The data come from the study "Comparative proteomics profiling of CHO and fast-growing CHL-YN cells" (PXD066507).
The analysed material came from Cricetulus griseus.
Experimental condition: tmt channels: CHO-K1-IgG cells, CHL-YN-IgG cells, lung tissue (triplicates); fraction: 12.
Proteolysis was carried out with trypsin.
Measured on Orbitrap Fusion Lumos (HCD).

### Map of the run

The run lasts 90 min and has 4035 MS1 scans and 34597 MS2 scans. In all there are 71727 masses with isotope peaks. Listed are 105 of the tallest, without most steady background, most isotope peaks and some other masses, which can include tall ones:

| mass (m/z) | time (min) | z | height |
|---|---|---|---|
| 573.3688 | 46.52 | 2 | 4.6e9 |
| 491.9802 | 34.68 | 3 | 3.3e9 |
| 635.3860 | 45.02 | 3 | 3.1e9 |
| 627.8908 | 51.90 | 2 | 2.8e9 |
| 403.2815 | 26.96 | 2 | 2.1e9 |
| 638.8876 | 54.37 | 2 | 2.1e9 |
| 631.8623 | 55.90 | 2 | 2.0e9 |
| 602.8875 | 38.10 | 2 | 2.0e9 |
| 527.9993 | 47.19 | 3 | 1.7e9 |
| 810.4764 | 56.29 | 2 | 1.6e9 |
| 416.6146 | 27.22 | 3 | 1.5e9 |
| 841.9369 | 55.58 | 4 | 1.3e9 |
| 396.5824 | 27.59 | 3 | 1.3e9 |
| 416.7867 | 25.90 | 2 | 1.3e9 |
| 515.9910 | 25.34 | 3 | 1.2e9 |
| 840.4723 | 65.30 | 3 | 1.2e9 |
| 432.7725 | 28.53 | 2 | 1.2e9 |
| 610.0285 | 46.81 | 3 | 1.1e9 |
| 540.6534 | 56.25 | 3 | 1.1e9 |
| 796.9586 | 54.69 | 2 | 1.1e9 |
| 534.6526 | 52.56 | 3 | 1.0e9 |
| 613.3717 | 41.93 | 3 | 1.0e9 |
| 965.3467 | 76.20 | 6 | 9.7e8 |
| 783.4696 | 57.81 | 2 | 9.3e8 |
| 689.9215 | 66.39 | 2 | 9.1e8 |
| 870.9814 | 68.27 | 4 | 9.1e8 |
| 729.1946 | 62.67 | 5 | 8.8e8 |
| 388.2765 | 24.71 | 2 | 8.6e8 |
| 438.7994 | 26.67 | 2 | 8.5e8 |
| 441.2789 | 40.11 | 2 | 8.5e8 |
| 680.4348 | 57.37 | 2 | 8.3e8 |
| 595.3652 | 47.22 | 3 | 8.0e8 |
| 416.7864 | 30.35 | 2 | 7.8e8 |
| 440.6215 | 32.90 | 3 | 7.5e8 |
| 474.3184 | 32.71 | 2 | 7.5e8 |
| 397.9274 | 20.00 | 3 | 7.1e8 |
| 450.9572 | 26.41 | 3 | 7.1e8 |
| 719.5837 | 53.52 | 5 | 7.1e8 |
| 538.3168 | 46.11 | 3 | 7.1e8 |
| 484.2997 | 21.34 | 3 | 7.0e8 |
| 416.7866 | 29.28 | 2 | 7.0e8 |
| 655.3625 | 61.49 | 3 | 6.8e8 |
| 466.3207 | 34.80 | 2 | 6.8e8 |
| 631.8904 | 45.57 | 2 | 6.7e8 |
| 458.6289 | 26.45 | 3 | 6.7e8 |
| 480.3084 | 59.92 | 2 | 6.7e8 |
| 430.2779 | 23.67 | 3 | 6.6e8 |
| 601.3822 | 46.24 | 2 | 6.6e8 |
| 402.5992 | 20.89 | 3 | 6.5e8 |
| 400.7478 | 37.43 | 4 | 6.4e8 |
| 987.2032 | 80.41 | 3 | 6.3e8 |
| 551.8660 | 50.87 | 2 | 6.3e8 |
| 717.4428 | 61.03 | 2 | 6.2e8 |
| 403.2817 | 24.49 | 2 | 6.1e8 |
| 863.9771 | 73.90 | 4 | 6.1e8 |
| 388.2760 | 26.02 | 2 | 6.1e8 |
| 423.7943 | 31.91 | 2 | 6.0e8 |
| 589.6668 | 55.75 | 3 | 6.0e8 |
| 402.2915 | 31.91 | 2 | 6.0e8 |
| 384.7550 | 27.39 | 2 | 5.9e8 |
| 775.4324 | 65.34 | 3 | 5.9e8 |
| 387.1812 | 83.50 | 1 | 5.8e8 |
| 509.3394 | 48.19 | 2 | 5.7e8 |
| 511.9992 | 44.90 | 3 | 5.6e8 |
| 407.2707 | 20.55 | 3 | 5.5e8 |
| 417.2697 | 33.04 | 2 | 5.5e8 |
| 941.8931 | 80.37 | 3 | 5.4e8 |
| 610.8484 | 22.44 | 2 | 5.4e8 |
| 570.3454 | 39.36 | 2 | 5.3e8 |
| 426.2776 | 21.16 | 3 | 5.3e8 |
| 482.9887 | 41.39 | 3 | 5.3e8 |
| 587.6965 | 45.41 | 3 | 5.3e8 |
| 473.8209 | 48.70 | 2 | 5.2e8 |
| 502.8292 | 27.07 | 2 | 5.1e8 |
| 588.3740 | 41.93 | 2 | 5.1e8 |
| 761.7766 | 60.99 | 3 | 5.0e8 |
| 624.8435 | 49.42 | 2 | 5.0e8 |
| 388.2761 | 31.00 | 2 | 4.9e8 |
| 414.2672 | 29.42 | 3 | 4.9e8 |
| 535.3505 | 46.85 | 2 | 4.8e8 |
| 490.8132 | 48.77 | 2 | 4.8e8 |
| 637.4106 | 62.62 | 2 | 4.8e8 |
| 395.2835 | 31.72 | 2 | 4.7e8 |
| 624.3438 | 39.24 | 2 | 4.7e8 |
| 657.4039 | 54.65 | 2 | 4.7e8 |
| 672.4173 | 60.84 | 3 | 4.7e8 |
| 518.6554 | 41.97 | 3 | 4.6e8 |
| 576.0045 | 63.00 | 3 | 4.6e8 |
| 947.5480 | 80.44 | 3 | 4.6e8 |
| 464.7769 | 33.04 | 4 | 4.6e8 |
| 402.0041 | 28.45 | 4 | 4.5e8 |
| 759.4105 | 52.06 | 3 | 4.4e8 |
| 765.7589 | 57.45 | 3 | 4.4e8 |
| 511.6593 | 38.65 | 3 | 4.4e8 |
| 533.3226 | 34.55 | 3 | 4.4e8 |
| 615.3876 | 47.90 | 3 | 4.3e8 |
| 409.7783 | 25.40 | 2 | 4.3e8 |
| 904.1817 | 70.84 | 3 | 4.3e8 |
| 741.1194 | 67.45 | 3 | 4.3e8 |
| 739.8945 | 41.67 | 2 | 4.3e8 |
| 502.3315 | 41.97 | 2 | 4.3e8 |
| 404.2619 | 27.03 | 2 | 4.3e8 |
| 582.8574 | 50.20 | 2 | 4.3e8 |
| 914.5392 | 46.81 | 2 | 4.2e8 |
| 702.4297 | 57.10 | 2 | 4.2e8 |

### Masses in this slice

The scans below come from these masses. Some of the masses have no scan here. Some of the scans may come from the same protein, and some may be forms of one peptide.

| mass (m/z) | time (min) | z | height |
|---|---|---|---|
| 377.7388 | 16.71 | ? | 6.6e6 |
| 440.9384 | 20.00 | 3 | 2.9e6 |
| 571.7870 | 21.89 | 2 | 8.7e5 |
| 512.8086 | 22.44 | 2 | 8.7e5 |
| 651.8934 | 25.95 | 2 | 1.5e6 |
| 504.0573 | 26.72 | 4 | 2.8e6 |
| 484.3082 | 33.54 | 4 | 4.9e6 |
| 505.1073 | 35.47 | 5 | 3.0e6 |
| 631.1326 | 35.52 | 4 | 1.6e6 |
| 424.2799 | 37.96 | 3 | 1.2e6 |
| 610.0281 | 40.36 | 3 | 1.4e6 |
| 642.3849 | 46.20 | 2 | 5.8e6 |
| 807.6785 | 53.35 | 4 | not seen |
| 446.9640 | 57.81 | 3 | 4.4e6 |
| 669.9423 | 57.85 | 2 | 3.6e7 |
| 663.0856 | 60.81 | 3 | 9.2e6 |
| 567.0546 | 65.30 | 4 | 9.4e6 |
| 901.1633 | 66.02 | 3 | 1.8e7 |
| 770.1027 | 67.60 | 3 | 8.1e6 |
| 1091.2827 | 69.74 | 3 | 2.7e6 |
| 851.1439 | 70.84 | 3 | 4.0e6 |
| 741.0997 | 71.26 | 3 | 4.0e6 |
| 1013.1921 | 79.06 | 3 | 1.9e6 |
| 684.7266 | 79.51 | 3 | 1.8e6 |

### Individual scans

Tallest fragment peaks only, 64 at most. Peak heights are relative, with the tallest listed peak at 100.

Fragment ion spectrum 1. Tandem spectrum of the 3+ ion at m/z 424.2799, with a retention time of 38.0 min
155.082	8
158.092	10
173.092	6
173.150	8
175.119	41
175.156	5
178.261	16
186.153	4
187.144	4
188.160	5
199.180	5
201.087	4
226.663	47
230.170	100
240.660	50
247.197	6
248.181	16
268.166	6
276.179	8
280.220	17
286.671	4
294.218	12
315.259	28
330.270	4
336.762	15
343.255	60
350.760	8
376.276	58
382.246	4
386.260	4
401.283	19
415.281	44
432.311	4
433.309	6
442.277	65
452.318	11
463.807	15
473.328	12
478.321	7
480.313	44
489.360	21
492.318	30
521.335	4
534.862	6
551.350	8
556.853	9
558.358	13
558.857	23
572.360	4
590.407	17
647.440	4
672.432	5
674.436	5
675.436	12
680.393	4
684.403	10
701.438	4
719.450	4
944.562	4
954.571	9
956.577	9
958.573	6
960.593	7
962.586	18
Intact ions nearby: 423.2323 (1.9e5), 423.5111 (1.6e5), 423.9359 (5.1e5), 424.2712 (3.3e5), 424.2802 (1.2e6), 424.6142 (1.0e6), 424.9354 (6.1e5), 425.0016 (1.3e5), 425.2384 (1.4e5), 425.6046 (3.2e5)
Labelled peaks: y1 at 175.119, y4 at 442.277, y6 at 684.403, b1++ at 294.218, b2++ at 350.760, b3++ at 415.281, b4++ at 463.807, b5++ at 492.318, y1-NH3 at 158.092, int. PGL at 268.166, tag ion at 230.170
Proposed sequence: (tmt)-K(tmt)LEPGLR
Posterior probability: 99%

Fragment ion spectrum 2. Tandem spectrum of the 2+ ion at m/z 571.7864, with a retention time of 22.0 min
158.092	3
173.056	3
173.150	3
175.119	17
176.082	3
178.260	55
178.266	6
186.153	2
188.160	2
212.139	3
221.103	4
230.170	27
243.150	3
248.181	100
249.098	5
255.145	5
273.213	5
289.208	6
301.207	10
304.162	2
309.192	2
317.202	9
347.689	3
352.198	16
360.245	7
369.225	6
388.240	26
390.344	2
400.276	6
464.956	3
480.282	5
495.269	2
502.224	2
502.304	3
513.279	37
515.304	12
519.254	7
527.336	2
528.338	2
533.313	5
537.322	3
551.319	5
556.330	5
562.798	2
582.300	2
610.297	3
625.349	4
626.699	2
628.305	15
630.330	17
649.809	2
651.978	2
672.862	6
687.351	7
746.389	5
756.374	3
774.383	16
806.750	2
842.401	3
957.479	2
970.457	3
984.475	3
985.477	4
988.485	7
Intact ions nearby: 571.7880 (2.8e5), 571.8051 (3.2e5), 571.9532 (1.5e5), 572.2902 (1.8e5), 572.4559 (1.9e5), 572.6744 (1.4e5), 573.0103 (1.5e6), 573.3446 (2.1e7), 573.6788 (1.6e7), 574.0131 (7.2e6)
Labelled peaks: nothing assigned
Proposed sequence: no peptide assigned

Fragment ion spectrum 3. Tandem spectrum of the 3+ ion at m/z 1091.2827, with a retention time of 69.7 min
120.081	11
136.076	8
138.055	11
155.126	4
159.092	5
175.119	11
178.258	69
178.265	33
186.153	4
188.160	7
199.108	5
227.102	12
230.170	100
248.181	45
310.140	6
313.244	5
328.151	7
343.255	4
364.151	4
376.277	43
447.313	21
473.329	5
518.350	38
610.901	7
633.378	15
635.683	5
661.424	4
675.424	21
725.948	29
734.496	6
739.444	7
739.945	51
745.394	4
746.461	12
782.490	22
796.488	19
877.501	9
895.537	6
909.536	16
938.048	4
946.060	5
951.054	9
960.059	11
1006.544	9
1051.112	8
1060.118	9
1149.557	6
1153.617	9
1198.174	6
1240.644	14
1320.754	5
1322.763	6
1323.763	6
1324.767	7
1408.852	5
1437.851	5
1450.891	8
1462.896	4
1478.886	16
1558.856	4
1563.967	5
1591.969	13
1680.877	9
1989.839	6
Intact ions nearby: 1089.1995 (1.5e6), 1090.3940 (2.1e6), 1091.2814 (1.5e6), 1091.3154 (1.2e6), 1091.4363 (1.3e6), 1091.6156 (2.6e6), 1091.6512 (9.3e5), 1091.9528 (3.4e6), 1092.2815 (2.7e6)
Labelled peaks: y1 at 376.277, y2 at 447.313, y3 at 518.350, y4 at 633.378, y5 at 746.461, y6 at 877.501, y7 at 1006.544, y8 at 1153.617, y9 at 1240.644, y13 at 1680.877, b2 at 734.496, b4++ at 610.901, b5++ at 675.424, b6 at 1478.886, b6++ at 739.945, b7 at 1591.969, b7++ at 796.488, b9++ at 909.536, b10++ at 960.059, b12++ at 1060.118, b14++ at 1198.174, b10-H2O++ at 951.054, b12-H2O++ at 1051.112, a6 at 1450.891, a7 at 1563.967, int. PE-CO at 199.108, int. PE at 227.102, int. PET-H2O at 310.140, int. PET at 328.151, int. SFE at 364.151, int. K(tmt)EEE at 745.394, Imm-F at 120.081, tag ion at 230.170
Proposed sequence: (tmt)-FK(tmt)K(tmt)EEEIPETISFEMLDAAK(tmt)
Posterior probability: 99%

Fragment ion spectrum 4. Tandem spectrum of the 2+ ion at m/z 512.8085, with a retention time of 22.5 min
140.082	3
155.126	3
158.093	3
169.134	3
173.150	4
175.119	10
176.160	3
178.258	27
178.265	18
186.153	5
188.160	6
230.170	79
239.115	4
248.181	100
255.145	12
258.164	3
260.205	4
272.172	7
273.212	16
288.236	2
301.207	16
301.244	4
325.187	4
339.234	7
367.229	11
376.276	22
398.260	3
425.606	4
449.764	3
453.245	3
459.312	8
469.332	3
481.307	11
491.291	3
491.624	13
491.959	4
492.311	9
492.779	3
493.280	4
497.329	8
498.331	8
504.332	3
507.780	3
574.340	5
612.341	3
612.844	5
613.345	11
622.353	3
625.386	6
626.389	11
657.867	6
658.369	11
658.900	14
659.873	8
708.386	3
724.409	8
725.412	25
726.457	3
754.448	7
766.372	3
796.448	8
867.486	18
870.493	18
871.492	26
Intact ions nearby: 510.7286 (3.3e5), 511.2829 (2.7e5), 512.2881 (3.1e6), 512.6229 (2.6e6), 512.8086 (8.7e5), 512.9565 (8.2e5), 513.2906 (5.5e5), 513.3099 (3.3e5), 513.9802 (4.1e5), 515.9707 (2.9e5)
Labelled peaks: y1 at 175.119, y2 at 272.172, y6 at 724.409, b1 at 301.207, b2 at 398.260, b3 at 497.329, b4 at 625.386, y1-NH3 at 158.093, y2-NH3 at 255.145, a1 at 273.212, a3 at 469.332, tag ion at 230.170
Proposed sequence: (tmt)-APVQQPR
Posterior probability: 90%

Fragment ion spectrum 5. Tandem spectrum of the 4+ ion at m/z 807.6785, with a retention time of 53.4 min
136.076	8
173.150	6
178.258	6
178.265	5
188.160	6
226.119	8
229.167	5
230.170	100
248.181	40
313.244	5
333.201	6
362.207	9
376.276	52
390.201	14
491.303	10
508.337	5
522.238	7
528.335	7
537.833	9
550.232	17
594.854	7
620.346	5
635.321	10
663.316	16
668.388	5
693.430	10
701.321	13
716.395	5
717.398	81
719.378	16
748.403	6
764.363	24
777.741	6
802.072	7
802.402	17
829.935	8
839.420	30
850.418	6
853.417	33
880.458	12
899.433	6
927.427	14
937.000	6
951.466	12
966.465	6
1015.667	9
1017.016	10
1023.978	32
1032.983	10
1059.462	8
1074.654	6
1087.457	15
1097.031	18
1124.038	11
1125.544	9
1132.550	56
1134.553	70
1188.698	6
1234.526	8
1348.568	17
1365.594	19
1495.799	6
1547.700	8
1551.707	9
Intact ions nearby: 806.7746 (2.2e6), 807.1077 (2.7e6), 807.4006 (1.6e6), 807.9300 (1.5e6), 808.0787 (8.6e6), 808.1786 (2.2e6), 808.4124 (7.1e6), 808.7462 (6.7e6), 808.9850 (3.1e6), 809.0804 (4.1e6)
Labelled peaks: y1 at 376.276, y5 at 1015.667, y5++ at 508.337, y9++ at 693.430, b5 at 719.378, b6 at 850.418, b7 at 951.466, Imm-Y at 136.076, tag ion at 230.170
Proposed sequence: (tmt)-SSSLDMTPYSTPQMSPATTPANK(tmt)K(tmt)
Posterior probability: 90%

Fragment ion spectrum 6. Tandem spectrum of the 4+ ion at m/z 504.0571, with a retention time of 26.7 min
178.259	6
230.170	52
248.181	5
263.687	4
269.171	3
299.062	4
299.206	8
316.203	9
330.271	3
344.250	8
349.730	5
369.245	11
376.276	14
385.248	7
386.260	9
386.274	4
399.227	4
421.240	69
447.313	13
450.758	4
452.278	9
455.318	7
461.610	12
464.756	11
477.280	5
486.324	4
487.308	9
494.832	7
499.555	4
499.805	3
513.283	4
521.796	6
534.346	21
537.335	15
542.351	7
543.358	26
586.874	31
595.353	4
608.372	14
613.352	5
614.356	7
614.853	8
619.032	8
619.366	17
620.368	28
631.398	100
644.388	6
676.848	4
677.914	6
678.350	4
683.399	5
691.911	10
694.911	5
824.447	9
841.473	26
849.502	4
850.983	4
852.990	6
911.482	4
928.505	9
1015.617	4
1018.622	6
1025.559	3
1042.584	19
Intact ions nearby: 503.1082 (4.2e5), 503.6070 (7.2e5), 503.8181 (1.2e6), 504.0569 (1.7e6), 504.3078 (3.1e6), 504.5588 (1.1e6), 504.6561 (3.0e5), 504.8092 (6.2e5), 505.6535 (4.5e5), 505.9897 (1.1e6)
Labelled peaks: y1 at 376.276, y2 at 447.313, y3 at 534.346, y4 at 631.398, y4++ at 316.203, y5++ at 494.832, y6++ at 543.358, y7++ at 586.874, y8++ at 644.388, y9++ at 694.911, b1 at 386.274, b6 at 841.473, b6++ at 421.240, b7 at 928.505, b7++ at 464.756, b8 at 1025.559, b8++ at 513.283, b9++ at 691.911, b9+++ at 461.610, b3-NH3 at 537.335, b3-NH3++ at 269.171, b4-NH3 at 608.372, b6-NH3 at 824.447, b7-NH3 at 911.482, b9-NH3++ at 683.399, parent-H2O++++ at 499.555, parent-NH3++++ at 499.805, int. PK(tmt) at 455.318, int. SPK(tmt) at 542.351, tag ion at 230.170
Proposed sequence: (tmt)-RPAATDSPK(tmt)PSAK(tmt)
Posterior probability: 99%

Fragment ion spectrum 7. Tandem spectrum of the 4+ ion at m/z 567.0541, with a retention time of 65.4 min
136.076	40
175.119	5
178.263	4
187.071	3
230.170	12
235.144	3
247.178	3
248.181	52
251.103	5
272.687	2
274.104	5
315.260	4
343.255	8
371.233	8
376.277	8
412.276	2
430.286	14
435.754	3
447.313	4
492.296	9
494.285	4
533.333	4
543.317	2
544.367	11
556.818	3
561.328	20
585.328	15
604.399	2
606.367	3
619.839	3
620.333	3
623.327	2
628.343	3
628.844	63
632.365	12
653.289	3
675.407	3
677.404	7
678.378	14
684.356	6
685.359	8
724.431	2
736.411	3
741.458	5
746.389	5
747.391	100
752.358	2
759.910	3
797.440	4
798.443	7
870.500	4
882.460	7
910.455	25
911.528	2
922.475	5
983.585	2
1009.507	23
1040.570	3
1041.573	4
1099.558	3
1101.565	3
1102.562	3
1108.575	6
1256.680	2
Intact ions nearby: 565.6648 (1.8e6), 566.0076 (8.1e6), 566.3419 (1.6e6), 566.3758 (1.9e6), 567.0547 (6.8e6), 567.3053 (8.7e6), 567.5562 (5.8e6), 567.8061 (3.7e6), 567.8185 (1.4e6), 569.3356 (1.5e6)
Labelled peaks: nothing assigned
Proposed sequence: no peptide assigned

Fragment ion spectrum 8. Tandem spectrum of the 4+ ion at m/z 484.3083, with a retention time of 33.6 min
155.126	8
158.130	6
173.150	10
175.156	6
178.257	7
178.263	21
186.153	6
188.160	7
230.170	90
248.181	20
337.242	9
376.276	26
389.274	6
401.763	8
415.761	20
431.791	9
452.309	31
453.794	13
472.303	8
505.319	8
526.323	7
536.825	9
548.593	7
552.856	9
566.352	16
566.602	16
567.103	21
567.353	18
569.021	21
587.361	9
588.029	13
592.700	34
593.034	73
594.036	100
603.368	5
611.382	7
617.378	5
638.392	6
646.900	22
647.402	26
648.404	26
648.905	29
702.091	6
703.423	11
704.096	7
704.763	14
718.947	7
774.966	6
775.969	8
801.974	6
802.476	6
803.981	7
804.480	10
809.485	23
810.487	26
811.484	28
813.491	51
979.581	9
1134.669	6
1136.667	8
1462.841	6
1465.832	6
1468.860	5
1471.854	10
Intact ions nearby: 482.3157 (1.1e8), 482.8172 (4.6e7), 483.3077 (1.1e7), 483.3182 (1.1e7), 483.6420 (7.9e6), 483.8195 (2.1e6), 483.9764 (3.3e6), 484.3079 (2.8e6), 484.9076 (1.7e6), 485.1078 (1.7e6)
Labelled peaks: y1 at 376.276, y2 at 505.319, y3++ at 431.791, y5++ at 552.856, y6++ at 617.378, b3++ at 415.761, b4++ at 472.303, b5++ at 536.825, b3-NH3 at 813.491, tag ion at 230.170
Proposed sequence: (tmt)-NK(tmt)ELEK(tmt)EK(tmt)
Posterior probability: 90%

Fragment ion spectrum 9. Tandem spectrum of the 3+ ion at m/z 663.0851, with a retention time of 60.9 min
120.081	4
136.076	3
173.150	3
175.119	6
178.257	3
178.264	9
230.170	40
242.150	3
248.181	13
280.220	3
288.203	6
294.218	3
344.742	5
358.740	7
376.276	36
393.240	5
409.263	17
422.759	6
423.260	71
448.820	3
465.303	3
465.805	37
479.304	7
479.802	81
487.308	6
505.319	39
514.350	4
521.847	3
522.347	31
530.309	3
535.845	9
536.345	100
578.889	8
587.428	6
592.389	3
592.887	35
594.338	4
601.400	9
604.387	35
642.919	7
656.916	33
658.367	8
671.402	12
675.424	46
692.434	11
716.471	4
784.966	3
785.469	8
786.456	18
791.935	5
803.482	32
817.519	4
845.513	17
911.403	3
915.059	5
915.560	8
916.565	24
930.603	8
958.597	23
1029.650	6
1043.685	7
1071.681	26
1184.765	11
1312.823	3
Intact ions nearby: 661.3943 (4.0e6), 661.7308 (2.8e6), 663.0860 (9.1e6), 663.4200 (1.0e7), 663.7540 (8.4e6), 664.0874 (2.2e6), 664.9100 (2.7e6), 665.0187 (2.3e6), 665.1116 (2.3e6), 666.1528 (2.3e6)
Labelled peaks: y1 at 376.276, y2 at 505.319, y3 at 604.387, y4 at 675.424, y5 at 803.482, y6 at 916.565, y7 at 1029.650, b1 at 587.428, b1++ at 294.218, b2 at 716.471, b2++ at 358.740, b3 at 845.513, b3++ at 423.260, b4 at 958.597, b4++ at 479.802, b5 at 1071.681, b5++ at 536.345, b6 at 1184.765, b6++ at 592.887, b7 at 1312.823, b7++ at 656.916, b8++ at 692.434, y2-H2O at 487.308, y5-H2O at 785.469, y5-NH3 at 786.456, y5-H2O++ at 393.240, a3 at 817.519, a4 at 930.603, a5 at 1043.685, int. IQ at 242.150, tag ion at 230.170
Proposed sequence: (tmt)-K(tmt)EELLIQAVEK(tmt)
Posterior probability: 99%

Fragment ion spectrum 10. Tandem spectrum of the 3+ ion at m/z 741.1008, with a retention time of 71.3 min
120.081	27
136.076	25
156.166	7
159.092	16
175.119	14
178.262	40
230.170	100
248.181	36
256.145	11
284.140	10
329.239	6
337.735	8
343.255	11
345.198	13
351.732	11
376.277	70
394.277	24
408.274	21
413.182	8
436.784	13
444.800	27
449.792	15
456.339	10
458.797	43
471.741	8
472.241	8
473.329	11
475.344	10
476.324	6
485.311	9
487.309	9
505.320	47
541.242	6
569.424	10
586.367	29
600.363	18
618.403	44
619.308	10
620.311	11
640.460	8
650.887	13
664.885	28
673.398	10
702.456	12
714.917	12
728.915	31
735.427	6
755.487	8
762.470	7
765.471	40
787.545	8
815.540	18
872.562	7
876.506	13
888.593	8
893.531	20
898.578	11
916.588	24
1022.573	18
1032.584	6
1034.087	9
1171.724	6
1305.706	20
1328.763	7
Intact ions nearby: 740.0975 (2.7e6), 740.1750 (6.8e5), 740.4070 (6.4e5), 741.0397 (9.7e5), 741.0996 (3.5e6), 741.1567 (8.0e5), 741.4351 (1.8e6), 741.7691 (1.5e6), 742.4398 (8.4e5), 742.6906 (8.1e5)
Labelled peaks: y1 at 376.277, y2 at 505.320, y3 at 618.403, y4 at 765.471, y5 at 893.531, y6 at 1022.573, y8 at 1305.706, b1 at 345.198, b2 at 702.456, b2++ at 351.732, b3 at 815.540, b3++ at 408.274, b4 at 916.588, b4++ at 458.797, b6++ at 600.363, b7 at 1328.763, b7++ at 664.885, b8++ at 728.915, y2-H2O at 487.309, y5-NH3 at 876.506, b4-H2O at 898.578, b4-H2O++ at 449.792, a3 at 787.545, a4 at 888.593, parent-NH3+++ at 735.427, int. PW-CO at 256.145, int. PW at 284.140, int. PWE at 413.182, int. PWEQ at 541.242, Imm-F at 120.081, Imm-W at 159.092, tag ion at 230.170
Proposed sequence: (tmt)-DK(tmt)LTPWEQFLEK(tmt)
Posterior probability: 99%

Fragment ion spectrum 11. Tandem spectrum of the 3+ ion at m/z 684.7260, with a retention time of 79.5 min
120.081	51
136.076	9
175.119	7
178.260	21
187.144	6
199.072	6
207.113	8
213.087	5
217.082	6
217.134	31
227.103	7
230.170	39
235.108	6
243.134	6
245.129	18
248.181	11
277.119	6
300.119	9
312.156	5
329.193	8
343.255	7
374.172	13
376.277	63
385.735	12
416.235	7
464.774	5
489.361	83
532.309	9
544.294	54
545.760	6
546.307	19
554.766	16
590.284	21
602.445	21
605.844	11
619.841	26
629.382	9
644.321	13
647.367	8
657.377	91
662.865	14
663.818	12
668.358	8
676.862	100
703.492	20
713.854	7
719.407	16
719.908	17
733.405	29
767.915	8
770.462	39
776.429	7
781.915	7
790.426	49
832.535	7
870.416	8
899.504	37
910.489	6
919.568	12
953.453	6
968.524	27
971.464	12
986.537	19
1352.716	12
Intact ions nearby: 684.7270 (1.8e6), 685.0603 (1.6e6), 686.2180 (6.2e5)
Labelled peaks: y1 at 376.277, y2 at 489.361, y3 at 602.445, y4 at 703.492, y5 at 832.535, y6 at 919.568, b2 at 416.235, b3 at 544.294, b4 at 657.377, b5 at 770.462, b6 at 899.504, b7 at 986.537, b7-H2O at 968.524, a4 at 629.382, int. ES-H2O at 199.072, int. SF-CO at 207.113, int. ES at 217.082, int. SF at 235.108, int. LE at 243.134, Imm-F at 120.081, tag ion at 230.170
Proposed sequence: (tmt)-DAQLLESFSETLLK(tmt)
Posterior probability: 99%

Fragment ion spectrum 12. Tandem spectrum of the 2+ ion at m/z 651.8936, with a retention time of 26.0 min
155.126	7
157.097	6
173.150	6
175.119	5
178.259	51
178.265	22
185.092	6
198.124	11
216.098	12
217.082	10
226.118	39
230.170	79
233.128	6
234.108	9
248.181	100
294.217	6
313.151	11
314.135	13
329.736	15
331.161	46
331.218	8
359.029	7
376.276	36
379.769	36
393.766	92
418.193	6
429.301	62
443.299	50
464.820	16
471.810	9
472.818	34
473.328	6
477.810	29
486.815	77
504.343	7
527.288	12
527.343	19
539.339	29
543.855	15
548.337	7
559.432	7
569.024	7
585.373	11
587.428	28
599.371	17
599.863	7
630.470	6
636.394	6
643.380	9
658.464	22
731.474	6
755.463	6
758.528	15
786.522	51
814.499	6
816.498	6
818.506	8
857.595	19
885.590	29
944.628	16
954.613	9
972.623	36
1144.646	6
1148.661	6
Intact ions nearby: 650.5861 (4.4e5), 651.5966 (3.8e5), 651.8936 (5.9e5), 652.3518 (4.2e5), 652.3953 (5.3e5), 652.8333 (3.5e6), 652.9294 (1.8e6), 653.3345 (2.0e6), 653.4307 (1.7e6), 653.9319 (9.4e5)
Labelled peaks: y2 at 234.108, y3 at 331.161, y4 at 418.193, b1 at 587.428, b2 at 658.464, b3 at 786.522, b4 at 885.590, b4++ at 443.299, b5 at 972.623, b5++ at 486.815, b7++ at 599.371, y2-H2O at 216.098, y2-NH3 at 217.082, y3-H2O at 313.151, y3-NH3 at 314.135, b5-H2O at 954.613, b5-H2O++ at 477.810, a1 at 559.432, a2 at 630.470, a3 at 758.528, a4 at 857.595, a5 at 944.628, parent-NH3++ at 643.380, tag ion at 230.170
Proposed sequence: (tmt)-K(tmt)AQVSPQS
Posterior probability: 99%

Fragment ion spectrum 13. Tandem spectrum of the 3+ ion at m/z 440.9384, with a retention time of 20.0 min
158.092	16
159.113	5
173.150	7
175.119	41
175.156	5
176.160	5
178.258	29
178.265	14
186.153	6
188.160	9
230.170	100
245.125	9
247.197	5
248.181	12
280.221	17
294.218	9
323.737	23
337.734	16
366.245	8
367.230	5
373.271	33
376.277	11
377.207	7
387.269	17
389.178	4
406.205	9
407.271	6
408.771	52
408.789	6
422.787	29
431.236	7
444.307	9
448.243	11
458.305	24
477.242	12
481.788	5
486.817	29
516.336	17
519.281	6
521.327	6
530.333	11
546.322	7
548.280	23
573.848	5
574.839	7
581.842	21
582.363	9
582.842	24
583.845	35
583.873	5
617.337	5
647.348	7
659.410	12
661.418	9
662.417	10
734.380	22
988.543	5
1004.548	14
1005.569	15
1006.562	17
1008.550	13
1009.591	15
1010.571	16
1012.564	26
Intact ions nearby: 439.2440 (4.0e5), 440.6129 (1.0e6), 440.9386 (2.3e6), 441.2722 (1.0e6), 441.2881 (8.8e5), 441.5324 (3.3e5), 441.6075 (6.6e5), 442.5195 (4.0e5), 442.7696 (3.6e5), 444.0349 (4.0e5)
Labelled peaks: y1 at 175.119, y4 at 406.205, y5 at 477.242, y6 at 548.280, y7 at 647.348, y8 at 734.380, b1++ at 294.218, b2++ at 337.734, b3++ at 387.269, b4++ at 422.787, b5++ at 458.305, b6++ at 486.817, b7++ at 530.333, b8++ at 573.848, y1-NH3 at 158.092, y2-NH3 at 245.125, y4-NH3 at 389.178, b7-H2O++ at 521.327, tag ion at 230.170
Proposed sequence: (tmt)-K(tmt)SVAAGSSR
Posterior probability: 99%

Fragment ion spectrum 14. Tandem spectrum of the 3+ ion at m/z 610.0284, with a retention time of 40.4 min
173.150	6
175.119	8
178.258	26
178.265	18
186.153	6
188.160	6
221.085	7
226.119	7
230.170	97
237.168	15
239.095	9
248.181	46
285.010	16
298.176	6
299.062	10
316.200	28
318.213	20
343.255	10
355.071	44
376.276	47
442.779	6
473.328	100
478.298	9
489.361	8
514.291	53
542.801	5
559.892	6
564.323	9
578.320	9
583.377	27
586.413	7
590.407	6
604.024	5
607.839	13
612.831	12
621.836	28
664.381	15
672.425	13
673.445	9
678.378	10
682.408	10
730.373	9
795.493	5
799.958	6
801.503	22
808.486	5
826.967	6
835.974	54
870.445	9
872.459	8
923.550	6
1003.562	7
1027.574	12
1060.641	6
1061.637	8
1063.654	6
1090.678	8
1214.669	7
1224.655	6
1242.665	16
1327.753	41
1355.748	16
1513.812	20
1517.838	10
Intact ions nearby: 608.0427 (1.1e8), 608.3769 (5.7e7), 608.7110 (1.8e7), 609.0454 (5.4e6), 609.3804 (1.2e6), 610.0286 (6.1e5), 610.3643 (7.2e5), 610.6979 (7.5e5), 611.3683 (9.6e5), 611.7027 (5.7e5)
Labelled peaks: y1 at 376.276, y2 at 473.328, y2++ at 237.168, y3 at 586.413, y4 at 673.445, y6 at 801.503, y8 at 1003.562, b1 at 343.255, b7 at 1027.574, b7++ at 514.291, b8++ at 542.801, b9++ at 578.320, b10 at 1242.665, b10++ at 621.836, b11 at 1355.748, b11++ at 678.378, b3-NH3 at 583.377, b5-NH3 at 808.486, b10-H2O at 1224.655, b10-H2O++ at 612.831, a10 at 1214.669, a11 at 1327.753, parent-H2O+++ at 604.024, int. SLP at 298.176, tag ion at 230.170
Proposed sequence: (tmt)-ITRPQSDGASLPK(tmt)
Posterior probability: 99%

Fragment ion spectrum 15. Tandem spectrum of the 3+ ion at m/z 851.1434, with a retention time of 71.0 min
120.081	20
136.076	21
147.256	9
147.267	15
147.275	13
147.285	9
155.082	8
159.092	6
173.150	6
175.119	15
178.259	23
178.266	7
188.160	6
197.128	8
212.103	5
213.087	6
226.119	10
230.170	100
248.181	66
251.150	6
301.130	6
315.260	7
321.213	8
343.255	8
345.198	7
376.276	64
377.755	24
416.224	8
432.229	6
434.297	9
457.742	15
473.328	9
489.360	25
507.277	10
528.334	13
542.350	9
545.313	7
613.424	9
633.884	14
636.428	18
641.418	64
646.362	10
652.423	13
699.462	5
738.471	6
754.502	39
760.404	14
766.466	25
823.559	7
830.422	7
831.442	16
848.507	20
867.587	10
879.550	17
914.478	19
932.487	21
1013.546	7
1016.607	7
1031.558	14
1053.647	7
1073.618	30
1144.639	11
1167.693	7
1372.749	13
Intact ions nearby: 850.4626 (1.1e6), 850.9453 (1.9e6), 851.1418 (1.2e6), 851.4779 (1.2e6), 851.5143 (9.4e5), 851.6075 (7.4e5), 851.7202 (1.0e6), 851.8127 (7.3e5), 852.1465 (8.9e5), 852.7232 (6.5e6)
Labelled peaks: y1 at 376.276, y2 at 489.360, y3 at 652.423, y4 at 766.466, y5 at 879.550, y6 at 1016.607, b1 at 345.198, b2 at 432.229, b3 at 545.313, b4 at 646.362, b5 at 760.404, b6 at 831.442, b7 at 932.487, b8 at 1031.558, b9 at 1144.639, b11 at 1372.749, b7-H2O at 914.478, b8-H2O at 1013.546, Imm-Y at 136.076, tag ion at 230.170
Proposed sequence: (tmt)-DSITNATVLLDYHLNYLK(tmt)
Posterior probability: 99%

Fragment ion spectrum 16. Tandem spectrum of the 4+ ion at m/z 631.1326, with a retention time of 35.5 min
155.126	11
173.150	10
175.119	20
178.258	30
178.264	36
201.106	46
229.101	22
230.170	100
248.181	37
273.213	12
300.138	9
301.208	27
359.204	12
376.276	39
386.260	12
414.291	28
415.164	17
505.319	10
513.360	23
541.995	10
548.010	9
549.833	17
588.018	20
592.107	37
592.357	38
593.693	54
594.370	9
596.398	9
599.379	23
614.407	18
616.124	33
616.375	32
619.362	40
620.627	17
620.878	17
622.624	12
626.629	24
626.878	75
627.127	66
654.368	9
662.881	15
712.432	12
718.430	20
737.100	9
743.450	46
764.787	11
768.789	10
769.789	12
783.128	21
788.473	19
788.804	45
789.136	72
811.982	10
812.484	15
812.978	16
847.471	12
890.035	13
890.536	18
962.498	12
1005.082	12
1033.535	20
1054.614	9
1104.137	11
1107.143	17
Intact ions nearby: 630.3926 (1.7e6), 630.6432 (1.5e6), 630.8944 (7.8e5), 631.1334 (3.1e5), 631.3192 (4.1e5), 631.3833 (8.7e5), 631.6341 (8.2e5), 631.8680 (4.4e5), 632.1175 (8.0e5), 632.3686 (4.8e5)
Labelled peaks: y1 at 175.119, y3 at 359.204, y7++ at 549.833, y9++ at 662.881, y11++ at 890.035, y11+++ at 593.693, y13++ at 1005.082, y14++ at 1054.614, b1 at 301.208, b2 at 414.291, b3 at 513.360, b4 at 614.407, b5 at 743.450, b7++ at 599.379, b9++ at 712.432, y9-NH3++ at 654.368, b4-H2O at 596.398, a1 at 273.213, parent-H2O++++ at 626.629, parent-NH3++++ at 626.878, tag ion at 230.170, parent-NH3++++ 13C at 627.127, y11++ 13C at 890.536
Proposed sequence: (tmt)-AIVTEPK(tmt)PEK(tmt)PERPSR
Posterior probability: 99%

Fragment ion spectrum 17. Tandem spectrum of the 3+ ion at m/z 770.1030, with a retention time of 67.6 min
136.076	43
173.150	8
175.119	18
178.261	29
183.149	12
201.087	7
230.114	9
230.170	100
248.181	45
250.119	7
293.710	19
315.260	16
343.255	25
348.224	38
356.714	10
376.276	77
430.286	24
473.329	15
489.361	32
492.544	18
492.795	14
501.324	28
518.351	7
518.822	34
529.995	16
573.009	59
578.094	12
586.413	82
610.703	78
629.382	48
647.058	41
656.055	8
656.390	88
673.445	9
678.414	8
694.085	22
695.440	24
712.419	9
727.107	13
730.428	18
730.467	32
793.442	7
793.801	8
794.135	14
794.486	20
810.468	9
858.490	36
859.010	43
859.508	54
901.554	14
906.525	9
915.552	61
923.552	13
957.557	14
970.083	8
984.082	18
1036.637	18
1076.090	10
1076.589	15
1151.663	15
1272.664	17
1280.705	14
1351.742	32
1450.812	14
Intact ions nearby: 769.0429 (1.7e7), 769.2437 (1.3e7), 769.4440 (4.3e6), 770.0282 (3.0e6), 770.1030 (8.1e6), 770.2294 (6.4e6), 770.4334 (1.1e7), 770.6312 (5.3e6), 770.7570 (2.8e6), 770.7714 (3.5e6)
Labelled peaks: y1 at 175.119, y3 at 695.440, y3++ at 348.224, y4 at 810.468, y5 at 923.552, y6 at 1036.637, y6++ at 518.822, y7 at 1151.663, y8 at 1280.705, y9 at 1351.742, y10 at 1450.812, b1 at 343.255, b2 at 430.286, b3 at 501.324, b4 at 629.382, b5 at 730.428, b6 at 858.490, b7 at 957.557, b10 at 1272.664, y3-NH3 at 678.414, y4-NH3 at 793.442, y5-NH3 at 906.525, b5-H2O at 712.419, a1 at 315.260, a3 at 473.329, Imm-Y at 136.076, tag ion at 230.170
Proposed sequence: (tmt)-LSAQTQVAEDILDK(tmt)YR
Posterior probability: 99%

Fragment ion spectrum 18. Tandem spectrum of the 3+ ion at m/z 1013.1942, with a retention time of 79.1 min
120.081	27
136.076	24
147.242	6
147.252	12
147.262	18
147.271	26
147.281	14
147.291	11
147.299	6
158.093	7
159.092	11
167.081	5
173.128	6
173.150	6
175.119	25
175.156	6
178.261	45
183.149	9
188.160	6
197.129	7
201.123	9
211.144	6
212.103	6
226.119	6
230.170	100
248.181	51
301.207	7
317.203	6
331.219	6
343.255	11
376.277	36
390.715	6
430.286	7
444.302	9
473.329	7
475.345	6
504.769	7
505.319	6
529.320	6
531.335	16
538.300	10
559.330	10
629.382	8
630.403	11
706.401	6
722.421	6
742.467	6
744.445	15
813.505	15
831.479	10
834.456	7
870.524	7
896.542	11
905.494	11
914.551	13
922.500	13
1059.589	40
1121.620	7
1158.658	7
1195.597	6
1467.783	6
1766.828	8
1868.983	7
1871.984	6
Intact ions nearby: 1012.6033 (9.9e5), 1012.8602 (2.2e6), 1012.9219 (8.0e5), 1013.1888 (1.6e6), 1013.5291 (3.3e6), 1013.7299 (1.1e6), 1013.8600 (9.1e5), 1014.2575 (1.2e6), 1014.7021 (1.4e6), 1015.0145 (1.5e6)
Labelled peaks: nothing assigned
Proposed sequence: unassigned

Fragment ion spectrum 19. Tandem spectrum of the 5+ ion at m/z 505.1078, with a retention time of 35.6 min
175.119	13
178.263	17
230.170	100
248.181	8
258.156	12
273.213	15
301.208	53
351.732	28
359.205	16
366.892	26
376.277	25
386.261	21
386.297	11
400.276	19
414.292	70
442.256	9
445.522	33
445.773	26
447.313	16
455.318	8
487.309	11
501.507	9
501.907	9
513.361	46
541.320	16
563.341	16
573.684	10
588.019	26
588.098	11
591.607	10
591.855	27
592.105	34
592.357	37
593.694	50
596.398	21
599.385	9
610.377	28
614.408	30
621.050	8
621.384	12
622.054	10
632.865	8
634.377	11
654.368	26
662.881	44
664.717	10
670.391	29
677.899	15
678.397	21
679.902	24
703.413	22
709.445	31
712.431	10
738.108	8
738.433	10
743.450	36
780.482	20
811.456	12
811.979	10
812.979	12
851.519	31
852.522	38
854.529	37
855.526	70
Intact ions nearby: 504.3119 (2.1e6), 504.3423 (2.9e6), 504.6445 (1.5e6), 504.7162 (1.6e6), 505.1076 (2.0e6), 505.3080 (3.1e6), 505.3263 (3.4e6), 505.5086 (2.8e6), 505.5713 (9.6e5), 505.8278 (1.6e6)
Same neutral mass as scan 16, in a different charge state and at about the same time. The peaks in common include that scan's b4, b5, b7++, b9++, y1, y3, y9++ and y11+++.
Labelled peaks: y1 at 175.119, y3 at 359.205, y4++ at 258.156, y7+++ at 366.892, y9++ at 662.881, y9+++ at 442.256, y11+++ at 593.694, y13+++ at 670.391, y14+++ at 703.413, b1 at 301.208, b2 at 414.292, b3 at 513.361, b4 at 614.408, b5 at 743.450, b7++ at 599.385, b9++ at 712.431, y7-NH3++ at 541.320, y9-NH3++ at 654.368, b4-H2O at 596.398, a1 at 273.213, a2 at 386.297, parent-H2O^5 at 501.507, tag ion at 230.170
Proposed sequence: (tmt)-AIVTEPK(tmt)PEK(tmt)PERPSR
Posterior probability: 99%

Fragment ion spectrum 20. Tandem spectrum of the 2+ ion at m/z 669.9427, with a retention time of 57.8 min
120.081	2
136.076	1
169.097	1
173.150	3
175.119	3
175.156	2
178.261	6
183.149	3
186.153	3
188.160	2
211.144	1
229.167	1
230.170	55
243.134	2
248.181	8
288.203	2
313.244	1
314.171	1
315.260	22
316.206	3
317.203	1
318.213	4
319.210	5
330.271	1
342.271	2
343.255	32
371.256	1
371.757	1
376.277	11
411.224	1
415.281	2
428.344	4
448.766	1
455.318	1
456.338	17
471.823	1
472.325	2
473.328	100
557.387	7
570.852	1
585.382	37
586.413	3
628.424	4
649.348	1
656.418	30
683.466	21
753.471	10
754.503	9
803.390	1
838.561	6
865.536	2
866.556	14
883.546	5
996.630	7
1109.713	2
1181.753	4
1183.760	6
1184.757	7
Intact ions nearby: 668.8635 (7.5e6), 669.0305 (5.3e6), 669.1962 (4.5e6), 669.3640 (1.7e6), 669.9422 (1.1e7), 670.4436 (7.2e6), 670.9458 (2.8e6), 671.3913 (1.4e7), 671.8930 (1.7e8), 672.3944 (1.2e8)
Labelled peaks: y1 at 376.277, y2 at 473.328, y3 at 586.413, y4 at 683.466, y5 at 754.503, y6 at 883.546, y7 at 996.630, b1 at 343.255, b2 at 456.338, b3 at 585.382, b4 at 656.418, b5 at 753.471, b6 at 866.556, y2-H2O at 455.318, y6-H2O at 865.536, a1 at 315.260, a2 at 428.344, a3 at 557.387, a4 at 628.424, a6 at 838.561, int. AP at 169.097, int. PI-CO at 183.149, int. PI at 211.144, int. IE at 243.134, int. IEA at 314.171, int. IEAP at 411.224, tag ion at 230.170
Proposed sequence: (tmt)-IIEAPIPK(tmt)
Posterior probability: 99%

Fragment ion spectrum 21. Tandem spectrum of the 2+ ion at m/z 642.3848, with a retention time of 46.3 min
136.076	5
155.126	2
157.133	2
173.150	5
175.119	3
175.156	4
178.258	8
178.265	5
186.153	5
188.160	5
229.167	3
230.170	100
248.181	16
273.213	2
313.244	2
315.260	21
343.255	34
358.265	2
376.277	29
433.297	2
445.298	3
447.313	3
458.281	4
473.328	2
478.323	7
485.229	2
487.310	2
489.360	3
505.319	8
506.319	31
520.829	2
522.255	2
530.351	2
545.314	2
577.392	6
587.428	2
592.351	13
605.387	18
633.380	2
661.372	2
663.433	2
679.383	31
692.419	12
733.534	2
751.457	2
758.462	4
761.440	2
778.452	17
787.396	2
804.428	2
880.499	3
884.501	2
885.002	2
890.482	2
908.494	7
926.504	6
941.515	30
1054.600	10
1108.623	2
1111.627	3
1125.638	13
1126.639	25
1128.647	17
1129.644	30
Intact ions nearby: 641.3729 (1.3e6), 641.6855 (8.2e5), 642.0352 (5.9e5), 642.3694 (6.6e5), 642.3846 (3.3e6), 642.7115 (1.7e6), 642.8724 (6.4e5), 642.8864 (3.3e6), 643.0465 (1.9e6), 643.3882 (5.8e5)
Labelled peaks: y1 at 376.277, y2 at 505.319, y3 at 592.351, y4 at 679.383, y5 at 778.452, y6 at 941.515, b1 at 343.255, b2 at 506.319, b3 at 605.387, b4 at 692.419, b6 at 908.494, y1-H2O at 358.265, y2-H2O at 487.310, y4-H2O at 661.372, b5-H2O at 761.440, b6-H2O at 890.482, a1 at 315.260, a2 at 478.323, a3 at 577.392, a6 at 880.499, parent-H2O++ at 633.380, Imm-Y at 136.076, tag ion at 230.170
Proposed sequence: (tmt)-LYVSSEK(tmt)
Posterior probability: 99%

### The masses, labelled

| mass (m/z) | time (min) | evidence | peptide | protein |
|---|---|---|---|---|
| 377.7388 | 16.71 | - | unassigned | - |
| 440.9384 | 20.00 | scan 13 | (tmt)-K(tmt)SVAAGSSR | Trip12 |
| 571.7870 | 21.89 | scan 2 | unassigned | - |
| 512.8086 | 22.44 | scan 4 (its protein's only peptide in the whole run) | (tmt)-APVQQPR | Mrm3 (rests on one peptide) |
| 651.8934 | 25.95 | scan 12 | (tmt)-K(tmt)AQVSPQS | Srrm1 |
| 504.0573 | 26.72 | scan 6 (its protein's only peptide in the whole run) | (tmt)-RPAATDSPK(tmt)PSAK(tmt) | Mllt1 (rests on one peptide) |
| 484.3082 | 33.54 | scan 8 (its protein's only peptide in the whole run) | (tmt)-NK(tmt)ELEK(tmt)EK(tmt) | RRP15-like protein (G3GRE9) (rests on one peptide) |
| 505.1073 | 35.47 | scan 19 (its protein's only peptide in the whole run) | (tmt)-AIVTEPK(tmt)PEK(tmt)PERPSR | Kif23 (rests on one peptide) |
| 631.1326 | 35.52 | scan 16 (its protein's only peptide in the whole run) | (tmt)-AIVTEPK(tmt)PEK(tmt)PERPSR | Kif23 (rests on one peptide) |
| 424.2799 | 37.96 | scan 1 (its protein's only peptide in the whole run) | (tmt)-K(tmt)LEPGLR | 28S rRNA (uridine-N(3))-methyltransferase (A0A8C2MVW1) (rests on one peptide) |
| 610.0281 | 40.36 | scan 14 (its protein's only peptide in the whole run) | (tmt)-ITRPQSDGASLPK(tmt) | Glycosylphosphatidylinositol-anchored high density lipoprotein-binding protein 1 (G3I5I5) (rests on one peptide) |
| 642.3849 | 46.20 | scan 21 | (tmt)-LYVSSEK(tmt) | Gapvd1 |
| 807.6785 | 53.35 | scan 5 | (tmt)-SSSLDMTPYSTPQMSPATTPANK(tmt)K(tmt) | Gapvd1 |
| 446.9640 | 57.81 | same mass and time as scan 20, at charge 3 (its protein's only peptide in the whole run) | (tmt)-IIEAPIPK(tmt) | Hmgn5 (rests on one peptide) |
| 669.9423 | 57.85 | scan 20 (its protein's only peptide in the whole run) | (tmt)-IIEAPIPK(tmt) | Hmgn5 (rests on one peptide) |
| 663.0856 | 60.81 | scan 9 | (tmt)-K(tmt)EELLIQAVEK(tmt) | Esf1 |
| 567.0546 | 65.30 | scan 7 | unassigned | - |
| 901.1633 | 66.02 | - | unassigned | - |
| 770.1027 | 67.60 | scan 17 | (tmt)-LSAQTQVAEDILDK(tmt)YR | Gapvd1 |
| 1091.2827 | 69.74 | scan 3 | (tmt)-FK(tmt)K(tmt)EEEIPETISFEMLDAAK(tmt) | Protein FAM162A (G3IMZ7) |
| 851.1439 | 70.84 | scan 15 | (tmt)-DSITNATVLLDYHLNYLK(tmt) | Fmr1 |
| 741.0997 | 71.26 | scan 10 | (tmt)-DK(tmt)LTPWEQFLEK(tmt) | Esf1 |
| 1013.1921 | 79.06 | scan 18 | unassigned | - |
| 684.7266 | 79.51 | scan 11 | (tmt)-DAQLLESFSETLLK(tmt) | Tbcd |

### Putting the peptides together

- Scans 5, 17 and 21: 3 peptides of GTPase-activating protein and VPS9 domain-containing protein 1 (Gapvd1, A0A8C2QG51). These scans cover residues 18-24, 452-475 and 1047-1062 of its 1485 residues.
- Scans 9 and 10: 2 peptides of ESF1 homolog isoform X3 (Esf1, A0A9J7JV48). These scans cover residues 610-621 and 783-793 of its 834 residues.